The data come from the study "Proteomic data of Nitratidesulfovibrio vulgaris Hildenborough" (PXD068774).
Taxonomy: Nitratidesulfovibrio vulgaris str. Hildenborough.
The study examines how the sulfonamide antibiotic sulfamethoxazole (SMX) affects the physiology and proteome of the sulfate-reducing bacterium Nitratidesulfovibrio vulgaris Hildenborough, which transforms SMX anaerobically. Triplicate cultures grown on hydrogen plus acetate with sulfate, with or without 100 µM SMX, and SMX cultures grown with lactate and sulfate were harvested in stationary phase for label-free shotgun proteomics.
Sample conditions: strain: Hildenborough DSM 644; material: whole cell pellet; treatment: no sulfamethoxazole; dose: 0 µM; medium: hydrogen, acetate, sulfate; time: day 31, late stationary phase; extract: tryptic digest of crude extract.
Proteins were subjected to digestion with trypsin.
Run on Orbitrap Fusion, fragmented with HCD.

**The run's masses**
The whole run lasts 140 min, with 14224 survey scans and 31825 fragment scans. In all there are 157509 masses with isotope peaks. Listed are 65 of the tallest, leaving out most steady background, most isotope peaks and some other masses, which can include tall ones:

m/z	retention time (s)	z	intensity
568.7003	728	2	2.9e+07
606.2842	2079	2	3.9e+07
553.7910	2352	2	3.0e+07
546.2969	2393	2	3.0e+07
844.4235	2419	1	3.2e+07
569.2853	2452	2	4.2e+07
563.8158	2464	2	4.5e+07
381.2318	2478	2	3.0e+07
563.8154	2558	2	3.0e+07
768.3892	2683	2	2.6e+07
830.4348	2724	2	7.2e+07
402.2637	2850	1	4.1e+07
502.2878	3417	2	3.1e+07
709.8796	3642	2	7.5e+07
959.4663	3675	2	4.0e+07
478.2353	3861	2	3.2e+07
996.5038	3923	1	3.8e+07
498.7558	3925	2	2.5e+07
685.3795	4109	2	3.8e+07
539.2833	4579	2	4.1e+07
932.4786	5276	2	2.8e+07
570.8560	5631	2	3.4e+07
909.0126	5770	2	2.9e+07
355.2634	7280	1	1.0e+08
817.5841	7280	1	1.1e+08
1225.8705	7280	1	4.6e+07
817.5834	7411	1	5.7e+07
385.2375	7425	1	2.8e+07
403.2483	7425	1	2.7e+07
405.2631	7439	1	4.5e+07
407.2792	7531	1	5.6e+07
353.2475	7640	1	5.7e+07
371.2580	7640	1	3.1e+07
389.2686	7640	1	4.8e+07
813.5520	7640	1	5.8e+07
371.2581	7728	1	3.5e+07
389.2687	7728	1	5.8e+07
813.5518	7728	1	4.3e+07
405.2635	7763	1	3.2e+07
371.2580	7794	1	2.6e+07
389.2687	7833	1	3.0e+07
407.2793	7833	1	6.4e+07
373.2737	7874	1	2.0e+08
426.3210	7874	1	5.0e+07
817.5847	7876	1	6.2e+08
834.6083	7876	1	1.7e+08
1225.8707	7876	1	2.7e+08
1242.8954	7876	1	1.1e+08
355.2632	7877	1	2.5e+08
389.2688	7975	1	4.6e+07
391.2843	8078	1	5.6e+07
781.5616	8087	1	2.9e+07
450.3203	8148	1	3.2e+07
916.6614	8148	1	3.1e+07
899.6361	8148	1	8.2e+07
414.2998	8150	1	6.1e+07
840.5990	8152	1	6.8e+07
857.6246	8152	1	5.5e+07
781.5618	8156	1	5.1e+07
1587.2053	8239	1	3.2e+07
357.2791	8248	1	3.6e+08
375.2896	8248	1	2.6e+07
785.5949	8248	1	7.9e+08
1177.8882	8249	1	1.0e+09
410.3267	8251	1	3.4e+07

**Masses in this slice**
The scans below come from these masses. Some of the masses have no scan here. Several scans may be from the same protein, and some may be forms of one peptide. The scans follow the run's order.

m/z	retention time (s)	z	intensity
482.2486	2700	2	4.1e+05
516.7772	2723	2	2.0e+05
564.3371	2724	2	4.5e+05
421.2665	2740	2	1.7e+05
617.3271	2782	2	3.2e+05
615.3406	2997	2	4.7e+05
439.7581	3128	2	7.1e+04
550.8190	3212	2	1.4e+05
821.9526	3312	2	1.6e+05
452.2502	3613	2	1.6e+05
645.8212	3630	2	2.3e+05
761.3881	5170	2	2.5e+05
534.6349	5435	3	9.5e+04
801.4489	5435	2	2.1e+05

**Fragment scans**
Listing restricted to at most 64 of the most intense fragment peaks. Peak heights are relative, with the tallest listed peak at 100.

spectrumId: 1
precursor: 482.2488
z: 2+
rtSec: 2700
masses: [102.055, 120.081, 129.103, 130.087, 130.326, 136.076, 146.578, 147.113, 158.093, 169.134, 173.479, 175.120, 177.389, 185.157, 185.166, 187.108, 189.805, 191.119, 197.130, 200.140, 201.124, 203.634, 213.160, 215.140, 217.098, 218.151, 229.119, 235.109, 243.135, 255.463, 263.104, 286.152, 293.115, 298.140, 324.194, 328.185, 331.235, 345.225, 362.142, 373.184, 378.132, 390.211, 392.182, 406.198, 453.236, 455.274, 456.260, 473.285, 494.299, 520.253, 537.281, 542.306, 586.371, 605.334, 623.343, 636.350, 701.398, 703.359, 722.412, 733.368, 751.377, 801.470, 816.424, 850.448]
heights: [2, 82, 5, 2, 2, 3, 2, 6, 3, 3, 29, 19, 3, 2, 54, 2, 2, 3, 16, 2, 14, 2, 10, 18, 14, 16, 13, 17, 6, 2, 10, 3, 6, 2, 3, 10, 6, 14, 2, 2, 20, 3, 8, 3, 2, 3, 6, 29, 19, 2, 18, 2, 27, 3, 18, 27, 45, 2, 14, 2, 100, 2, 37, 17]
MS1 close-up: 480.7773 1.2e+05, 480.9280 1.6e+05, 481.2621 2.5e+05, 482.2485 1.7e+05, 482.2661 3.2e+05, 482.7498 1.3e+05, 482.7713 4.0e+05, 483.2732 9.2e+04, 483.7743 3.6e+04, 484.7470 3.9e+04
ID: FDDIQGLR (confident)
Matched peaks: Imm-F at 120.081 | y1-NH3 at 158.093 | y1 at 175.120 | a2 at 235.109 | b2 at 263.104 | y3 at 345.225 | b3 at 378.132 | y4-H2O at 455.274 | y4-NH3 at 456.260 | y4 at 473.285 | y5 at 586.371 | y6 at 701.398 | y7 at 816.424
Probably co-isolated: ELVEYIAK, 2+, precursor 482.77. Ions: y1 at 147.113 | y2 at 218.151 | b2 at 243.135 | y3 at 331.235 | y4 at 494.299 | y5 at 623.343 | y6 at 722.412

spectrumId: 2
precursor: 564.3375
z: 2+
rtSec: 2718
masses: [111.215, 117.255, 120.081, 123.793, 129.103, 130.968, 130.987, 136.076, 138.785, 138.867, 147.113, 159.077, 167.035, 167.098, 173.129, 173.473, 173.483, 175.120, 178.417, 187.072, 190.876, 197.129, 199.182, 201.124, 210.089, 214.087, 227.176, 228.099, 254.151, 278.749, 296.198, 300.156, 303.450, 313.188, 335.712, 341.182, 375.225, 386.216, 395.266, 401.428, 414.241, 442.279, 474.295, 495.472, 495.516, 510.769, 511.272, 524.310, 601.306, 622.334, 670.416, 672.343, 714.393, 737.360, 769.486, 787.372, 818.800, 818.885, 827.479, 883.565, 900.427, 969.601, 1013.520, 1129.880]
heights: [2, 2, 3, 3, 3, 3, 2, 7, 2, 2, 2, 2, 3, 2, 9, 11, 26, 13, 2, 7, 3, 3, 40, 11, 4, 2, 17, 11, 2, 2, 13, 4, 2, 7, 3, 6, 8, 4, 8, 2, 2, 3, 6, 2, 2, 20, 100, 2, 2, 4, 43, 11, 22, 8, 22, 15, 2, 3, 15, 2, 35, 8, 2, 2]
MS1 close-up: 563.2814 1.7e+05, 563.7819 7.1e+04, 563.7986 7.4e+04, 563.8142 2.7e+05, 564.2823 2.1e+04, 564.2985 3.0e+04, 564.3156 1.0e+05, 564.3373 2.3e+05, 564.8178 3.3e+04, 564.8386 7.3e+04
ID: GTSIVPVVVEK (confident)
Matched peaks: y1-H2O at 129.103 | y1 at 147.113 | b2 at 159.077 | b3-H2O at 228.099 | y6^2+ at 335.712 | b4-H2O at 341.182 | y3 at 375.225 | y4 at 474.295 | y6 at 670.416 | y7 at 769.486 | y9 at 969.601
Probably co-isolated: LLLDANTPNR, 2+, precursor 563.81. Ions: y1 at 175.120 | b2 at 227.176 | y3 at 386.216 | y5 at 601.306 | y6 at 672.343 | y7 at 787.372

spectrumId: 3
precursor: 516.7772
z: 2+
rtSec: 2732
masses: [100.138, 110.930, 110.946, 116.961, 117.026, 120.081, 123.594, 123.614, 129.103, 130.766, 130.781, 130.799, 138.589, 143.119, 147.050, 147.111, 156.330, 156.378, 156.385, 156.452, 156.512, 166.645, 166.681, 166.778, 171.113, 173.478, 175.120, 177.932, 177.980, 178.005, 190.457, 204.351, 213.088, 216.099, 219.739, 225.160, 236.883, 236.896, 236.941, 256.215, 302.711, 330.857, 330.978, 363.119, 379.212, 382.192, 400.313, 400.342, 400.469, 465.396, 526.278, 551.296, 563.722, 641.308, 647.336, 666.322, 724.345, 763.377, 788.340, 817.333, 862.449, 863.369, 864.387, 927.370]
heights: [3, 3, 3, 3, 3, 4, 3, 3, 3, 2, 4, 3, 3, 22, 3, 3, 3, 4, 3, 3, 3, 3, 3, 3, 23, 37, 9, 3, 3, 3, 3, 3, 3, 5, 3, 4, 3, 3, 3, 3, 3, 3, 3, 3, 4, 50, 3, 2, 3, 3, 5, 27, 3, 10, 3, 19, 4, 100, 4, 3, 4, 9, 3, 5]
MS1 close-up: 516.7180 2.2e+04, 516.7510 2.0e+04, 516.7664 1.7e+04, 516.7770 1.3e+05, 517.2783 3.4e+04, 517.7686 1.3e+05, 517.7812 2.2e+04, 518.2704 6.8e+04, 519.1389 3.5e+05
ID: GLVPDNVYR (confident)
Matched peaks: a2 at 143.119 | b2 at 171.113 | y1 at 175.120 | int. PD at 213.088 | y6^2+ at 382.192 | y4 at 551.296 | y5 at 666.322 | y6 at 763.377 | y7 at 862.449

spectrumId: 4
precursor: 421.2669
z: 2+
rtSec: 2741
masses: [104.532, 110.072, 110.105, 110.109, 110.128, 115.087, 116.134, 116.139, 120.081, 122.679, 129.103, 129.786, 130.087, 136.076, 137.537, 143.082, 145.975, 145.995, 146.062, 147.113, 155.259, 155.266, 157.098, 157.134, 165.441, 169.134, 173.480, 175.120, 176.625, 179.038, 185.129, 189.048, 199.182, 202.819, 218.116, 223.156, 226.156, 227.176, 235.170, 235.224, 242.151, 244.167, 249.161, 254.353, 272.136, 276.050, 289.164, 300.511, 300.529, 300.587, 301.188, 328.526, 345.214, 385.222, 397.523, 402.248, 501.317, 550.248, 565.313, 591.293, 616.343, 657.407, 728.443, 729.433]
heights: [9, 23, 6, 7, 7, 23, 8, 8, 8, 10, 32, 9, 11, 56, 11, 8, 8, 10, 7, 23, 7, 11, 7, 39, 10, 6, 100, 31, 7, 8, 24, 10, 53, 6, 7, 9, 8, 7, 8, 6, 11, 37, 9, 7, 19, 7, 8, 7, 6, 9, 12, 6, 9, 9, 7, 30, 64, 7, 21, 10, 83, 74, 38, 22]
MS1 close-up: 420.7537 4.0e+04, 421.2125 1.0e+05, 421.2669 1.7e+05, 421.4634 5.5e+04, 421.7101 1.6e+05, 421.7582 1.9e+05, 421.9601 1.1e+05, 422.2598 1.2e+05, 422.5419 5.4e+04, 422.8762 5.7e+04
ID: LAGVVLNR (confident)
Matched peaks: a2 at 157.134 | y1 at 175.120 | b2 at 185.129 | b3 at 242.151 | y2-NH3 at 272.136 | y2 at 289.164 | y3-NH3 at 385.222 | y3 at 402.248 | y4 at 501.317 | y6 at 657.407 | y7 at 728.443

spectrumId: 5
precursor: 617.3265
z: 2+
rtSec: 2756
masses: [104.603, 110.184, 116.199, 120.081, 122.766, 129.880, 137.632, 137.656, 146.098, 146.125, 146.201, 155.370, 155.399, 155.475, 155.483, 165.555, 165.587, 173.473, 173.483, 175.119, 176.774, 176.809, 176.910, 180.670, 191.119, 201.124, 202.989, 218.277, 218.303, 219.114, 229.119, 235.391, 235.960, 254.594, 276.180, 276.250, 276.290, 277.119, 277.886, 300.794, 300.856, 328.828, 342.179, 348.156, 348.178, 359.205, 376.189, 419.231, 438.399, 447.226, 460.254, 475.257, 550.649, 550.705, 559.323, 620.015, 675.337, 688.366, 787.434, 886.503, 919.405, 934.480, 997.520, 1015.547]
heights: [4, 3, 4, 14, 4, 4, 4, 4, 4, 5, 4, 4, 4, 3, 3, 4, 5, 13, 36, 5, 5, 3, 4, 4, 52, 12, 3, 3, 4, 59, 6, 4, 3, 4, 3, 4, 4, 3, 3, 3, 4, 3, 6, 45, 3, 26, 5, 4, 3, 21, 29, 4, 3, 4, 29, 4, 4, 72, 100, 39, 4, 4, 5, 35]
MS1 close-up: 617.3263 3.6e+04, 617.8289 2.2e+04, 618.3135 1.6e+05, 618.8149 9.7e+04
ID: AFEVVEVTPSR (confident)
Matched peaks: Imm-F at 120.081 | y1 at 175.119 | a2 at 191.119 | int. VT at 201.124 | b2 at 219.114 | int. EV at 229.119 | int. FE at 277.119 | y3-NH3 at 342.179 | b3 at 348.156 | y3 at 359.205 | int. FEV at 376.189 | a4 at 419.231 | b4 at 447.226 | y4 at 460.254 | int. FEVV at 475.257 | y5 at 559.323 | b6 at 675.337 | y6 at 688.366 | y7 at 787.434 | y8 at 886.503 | y9 at 1015.547

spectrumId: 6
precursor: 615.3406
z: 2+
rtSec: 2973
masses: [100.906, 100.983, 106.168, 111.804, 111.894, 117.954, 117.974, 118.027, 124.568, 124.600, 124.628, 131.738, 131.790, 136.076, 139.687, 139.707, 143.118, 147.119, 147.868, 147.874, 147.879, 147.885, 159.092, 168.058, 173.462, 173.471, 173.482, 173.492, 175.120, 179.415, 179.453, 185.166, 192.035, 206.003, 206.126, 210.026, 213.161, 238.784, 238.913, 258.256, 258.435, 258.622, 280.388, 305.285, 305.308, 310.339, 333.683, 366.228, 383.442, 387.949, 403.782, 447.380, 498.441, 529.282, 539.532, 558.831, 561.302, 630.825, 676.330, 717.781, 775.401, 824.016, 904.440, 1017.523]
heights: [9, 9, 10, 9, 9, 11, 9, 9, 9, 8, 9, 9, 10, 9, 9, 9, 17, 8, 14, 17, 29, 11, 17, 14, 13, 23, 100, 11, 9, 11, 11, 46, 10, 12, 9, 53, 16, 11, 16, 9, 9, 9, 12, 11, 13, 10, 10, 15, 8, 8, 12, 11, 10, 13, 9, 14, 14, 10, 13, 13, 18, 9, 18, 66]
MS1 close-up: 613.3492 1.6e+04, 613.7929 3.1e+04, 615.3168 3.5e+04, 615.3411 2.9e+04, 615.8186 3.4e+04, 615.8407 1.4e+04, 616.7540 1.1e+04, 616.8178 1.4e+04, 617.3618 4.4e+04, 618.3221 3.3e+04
ID: LVLEVDSVAER (confident)
Matched peaks: y1 at 175.120 | a2 at 185.166 | b2 at 213.161 | y5 at 561.302 | y6 at 676.330 | y7 at 775.401 | y8 at 904.440 | y9 at 1017.523

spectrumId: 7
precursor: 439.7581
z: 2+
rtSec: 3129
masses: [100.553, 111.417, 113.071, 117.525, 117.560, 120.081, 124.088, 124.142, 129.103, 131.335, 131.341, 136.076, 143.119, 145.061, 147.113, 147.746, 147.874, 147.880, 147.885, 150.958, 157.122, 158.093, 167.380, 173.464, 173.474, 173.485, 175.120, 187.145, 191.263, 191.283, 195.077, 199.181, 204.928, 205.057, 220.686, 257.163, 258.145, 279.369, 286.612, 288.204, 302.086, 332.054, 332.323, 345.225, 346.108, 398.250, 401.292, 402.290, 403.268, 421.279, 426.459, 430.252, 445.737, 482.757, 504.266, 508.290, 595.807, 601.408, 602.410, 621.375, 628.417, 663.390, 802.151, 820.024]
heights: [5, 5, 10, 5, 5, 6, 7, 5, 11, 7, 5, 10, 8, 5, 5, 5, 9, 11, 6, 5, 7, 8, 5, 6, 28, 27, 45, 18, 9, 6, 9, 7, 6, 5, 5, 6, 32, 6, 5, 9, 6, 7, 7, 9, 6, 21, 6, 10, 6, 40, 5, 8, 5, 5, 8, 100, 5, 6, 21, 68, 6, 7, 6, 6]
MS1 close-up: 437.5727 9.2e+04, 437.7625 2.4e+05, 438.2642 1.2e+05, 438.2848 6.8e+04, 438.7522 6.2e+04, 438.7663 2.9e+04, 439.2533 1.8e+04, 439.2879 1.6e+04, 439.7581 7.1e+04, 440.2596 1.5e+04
ID: SGLIYAVR (probable)
Matched peaks: Imm-Y at 136.076 | b2 at 145.061 | y1-NH3 at 158.093 | y1 at 175.120 | y2-NH3 at 257.163 | b3 at 258.145 | y3 at 345.225 | y4 at 508.290 | y5 at 621.375

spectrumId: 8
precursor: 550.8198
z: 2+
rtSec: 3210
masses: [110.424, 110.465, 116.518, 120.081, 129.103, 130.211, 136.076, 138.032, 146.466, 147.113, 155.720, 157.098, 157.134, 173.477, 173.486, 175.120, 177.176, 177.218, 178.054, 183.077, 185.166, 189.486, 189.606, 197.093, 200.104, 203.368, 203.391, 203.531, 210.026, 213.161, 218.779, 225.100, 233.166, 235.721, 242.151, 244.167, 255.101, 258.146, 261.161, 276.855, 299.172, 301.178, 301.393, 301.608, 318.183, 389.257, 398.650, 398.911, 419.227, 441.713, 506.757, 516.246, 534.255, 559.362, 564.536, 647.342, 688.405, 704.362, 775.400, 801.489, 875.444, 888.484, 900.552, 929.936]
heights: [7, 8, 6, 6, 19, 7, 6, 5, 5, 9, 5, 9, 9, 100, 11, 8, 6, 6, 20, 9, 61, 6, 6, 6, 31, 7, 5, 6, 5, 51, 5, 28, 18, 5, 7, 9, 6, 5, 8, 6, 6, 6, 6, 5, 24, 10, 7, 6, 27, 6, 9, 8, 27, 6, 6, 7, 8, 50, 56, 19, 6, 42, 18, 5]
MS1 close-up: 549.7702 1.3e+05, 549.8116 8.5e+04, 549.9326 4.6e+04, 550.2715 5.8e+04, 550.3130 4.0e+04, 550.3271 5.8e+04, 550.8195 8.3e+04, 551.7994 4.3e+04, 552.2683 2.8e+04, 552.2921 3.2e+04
ID: LVIAGLN(+0.98)GGTGK (confident)
Matched peaks: y1-H2O at 129.103 | y1 at 147.113 | a2 at 185.166 | b2 at 213.161 | int. IAG at 242.151 | y5 at 419.227 | y6-H2O at 516.246 | y6 at 534.255 | y7 at 647.342 | y8 at 704.362 | y9 at 775.400 | y10 at 888.484

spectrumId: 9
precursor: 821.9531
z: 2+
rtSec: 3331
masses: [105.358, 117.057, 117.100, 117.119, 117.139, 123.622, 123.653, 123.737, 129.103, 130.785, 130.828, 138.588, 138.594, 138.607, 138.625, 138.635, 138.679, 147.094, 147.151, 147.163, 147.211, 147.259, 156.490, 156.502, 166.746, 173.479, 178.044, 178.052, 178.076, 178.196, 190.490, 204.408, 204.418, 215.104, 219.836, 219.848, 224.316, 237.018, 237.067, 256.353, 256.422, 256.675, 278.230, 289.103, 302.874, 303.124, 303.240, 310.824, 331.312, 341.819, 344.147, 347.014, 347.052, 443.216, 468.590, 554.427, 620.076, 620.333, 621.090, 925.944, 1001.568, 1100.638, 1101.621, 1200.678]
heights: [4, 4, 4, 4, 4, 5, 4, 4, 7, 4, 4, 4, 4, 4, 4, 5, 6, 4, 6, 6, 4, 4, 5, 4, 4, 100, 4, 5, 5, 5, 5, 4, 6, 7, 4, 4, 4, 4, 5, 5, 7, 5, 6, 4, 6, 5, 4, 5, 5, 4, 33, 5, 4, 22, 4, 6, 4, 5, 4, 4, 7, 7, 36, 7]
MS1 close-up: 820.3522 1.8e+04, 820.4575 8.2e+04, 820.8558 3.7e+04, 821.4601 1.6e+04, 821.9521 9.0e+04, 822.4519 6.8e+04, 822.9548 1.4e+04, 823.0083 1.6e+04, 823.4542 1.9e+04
ID: VDEVVPDTVTVTIQK (possible)
Matched peaks: y1-H2O at 129.103 | b2 at 215.104 | b3 at 344.147 | b4 at 443.216 | y10 at 1101.621 | y11 at 1200.678

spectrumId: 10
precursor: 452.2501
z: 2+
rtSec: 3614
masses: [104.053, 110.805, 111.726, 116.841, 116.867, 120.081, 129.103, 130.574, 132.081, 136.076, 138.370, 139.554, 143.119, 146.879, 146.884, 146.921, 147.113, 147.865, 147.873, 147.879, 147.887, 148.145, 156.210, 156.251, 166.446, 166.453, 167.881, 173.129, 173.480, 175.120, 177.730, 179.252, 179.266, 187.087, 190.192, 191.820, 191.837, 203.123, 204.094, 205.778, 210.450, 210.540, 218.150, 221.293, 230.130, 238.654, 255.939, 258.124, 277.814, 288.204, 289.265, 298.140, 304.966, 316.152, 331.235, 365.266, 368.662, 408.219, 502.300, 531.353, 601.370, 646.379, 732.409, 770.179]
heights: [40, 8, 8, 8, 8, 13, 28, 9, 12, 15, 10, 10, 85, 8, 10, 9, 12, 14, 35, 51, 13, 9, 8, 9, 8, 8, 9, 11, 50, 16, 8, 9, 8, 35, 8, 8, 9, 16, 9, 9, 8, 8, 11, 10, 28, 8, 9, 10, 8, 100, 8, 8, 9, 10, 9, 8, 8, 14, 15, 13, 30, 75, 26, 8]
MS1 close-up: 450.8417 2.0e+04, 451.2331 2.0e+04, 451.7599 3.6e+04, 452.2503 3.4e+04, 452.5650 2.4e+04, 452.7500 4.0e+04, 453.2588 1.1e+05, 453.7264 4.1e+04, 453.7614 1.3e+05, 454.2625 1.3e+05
ID: AWDSILAK (confident)
Matched peaks: y1-H2O at 129.103 | y1 at 147.113 | y2 at 218.150 | a2 at 230.130 | b2 at 258.124 | y3 at 331.235 | y7-NH3^2+ at 408.219 | y5 at 531.353 | y6 at 646.379

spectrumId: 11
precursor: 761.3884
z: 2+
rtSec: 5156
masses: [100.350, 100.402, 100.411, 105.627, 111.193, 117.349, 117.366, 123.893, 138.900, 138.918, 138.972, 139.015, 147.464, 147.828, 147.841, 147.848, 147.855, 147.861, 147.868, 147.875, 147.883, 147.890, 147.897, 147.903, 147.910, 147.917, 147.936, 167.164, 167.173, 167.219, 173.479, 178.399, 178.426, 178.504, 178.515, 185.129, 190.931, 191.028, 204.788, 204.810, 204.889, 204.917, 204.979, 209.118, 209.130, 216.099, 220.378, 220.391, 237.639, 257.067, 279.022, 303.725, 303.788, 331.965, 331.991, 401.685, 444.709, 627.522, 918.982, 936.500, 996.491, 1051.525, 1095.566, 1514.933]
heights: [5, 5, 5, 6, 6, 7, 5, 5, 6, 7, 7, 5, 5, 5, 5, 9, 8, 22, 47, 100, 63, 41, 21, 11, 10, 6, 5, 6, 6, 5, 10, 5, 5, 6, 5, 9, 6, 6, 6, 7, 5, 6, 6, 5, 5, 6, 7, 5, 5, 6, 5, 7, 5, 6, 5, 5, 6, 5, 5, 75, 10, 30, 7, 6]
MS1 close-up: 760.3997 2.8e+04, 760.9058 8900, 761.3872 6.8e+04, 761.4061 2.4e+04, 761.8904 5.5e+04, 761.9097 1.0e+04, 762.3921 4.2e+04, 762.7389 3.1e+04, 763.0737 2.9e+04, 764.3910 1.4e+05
ID: AATNLDPFFLDAAR (possible)
Matched peaks: y8 at 936.500 | y9 at 1051.525

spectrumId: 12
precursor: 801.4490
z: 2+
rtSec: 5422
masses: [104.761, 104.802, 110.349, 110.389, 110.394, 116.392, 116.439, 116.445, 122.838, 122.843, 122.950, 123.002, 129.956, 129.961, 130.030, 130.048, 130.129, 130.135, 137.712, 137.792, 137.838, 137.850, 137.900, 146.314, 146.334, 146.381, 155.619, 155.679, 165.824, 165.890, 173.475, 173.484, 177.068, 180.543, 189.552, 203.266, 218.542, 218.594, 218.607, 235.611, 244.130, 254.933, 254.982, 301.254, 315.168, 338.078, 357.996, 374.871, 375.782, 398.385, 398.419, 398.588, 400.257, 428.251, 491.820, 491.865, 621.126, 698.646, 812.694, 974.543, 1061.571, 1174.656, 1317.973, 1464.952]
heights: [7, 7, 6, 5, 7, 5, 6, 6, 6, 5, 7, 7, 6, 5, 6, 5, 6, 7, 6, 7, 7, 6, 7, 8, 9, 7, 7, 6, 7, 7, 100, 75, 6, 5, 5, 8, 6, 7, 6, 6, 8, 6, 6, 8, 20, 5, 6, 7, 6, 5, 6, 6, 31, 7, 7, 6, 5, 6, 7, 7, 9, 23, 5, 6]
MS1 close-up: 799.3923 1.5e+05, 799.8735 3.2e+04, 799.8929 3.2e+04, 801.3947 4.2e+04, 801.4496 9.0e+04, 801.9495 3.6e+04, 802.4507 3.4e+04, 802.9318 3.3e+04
ID: TAAAILSGVAAFEPGVK (probable)
Matched peaks: b3 at 244.130 | b4 at 315.168 | y4 at 400.257 | b5 at 428.251 | y10 at 974.543 | y11 at 1061.571 | y12 at 1174.656

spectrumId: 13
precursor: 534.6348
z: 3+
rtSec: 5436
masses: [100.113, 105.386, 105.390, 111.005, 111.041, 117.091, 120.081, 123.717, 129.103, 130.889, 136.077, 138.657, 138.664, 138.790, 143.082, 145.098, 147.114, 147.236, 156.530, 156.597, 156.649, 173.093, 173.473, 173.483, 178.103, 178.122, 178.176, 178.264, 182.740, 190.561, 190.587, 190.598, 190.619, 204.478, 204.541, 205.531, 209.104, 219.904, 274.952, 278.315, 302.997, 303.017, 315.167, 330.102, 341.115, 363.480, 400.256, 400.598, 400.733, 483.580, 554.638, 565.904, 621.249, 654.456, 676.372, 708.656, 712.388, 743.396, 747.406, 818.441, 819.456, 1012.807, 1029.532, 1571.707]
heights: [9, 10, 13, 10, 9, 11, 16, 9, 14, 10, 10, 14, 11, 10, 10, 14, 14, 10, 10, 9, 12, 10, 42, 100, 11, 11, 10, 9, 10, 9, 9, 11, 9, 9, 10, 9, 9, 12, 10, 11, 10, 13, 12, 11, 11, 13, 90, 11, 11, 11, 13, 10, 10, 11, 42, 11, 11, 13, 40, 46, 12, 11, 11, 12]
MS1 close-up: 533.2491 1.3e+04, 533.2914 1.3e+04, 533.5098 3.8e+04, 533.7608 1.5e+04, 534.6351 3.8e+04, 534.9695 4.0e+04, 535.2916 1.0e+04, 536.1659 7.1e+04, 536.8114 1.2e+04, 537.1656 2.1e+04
ID: TAAAILSGVAAFEPGVK (probable)
Matched peaks: Imm-F at 120.081 | y1-H2O at 129.103 | a2 at 145.098 | y1 at 147.114 | b2 at 173.093 | b4 at 315.167 | y4 at 400.256 | y6 at 676.372 | y7 at 747.406 | y8 at 818.441

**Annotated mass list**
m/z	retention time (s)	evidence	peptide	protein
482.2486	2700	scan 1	FDDIQGLR	YbbR family protein (Q72CK2)
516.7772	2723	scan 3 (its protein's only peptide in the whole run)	GLVPDNVYR	coaD (rests on one peptide)
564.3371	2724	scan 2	GTSIVPVVVEK	YbbR family protein (Q72CK2)
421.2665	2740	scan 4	LAGVVLNR	cobB-1
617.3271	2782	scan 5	AFEVVEVTPSR	YbbR family protein (Q72CK2)
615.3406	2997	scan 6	LVLEVDSVAER	YbbR family protein (Q72CK2)
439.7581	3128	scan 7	SGLIYAVR	Transcriptional regulator, putative (Q72BW5)
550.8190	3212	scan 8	LVIAGLN(+0.98)GGTGK	cobB-1
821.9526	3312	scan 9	VDEVVPDTVTVTIQK (only a guess)	YbbR family protein (Q72CK2), if the peptide is right
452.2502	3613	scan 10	AWDSILAK	Transcriptional regulator, putative (Q72BW5)
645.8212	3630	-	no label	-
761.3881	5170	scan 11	AATNLDPFFLDAAR (uncertain)	cobB-1, if the peptide is right
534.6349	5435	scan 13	TAAAILSGVAAFEPGVK	cobB-1
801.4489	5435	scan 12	TAAAILSGVAAFEPGVK	cobB-1

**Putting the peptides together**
- Scans 1, 2, 5 and 6: 4 peptides of YbbR family protein (DVU_1281, Q72CK2). These scans cover residues 86-96, 102-123 and 221-228 of its 300 residues. Scan 9 may belong here too.
- Scans 4, 8, 12 and 13: 3 peptides of Cobyrinate a,c-diamide synthase (cobB-1, Q72F13). These scans cover residues 6-17 and 128-152 of its 468 residues. Scan 11 may belong here too.
- Scans 7 and 10: 2 peptides of Transcriptional regulator, putative (DVU_1519, Q72BW5). These scans cover residues 17-24 and 166-173 of its 224 residues.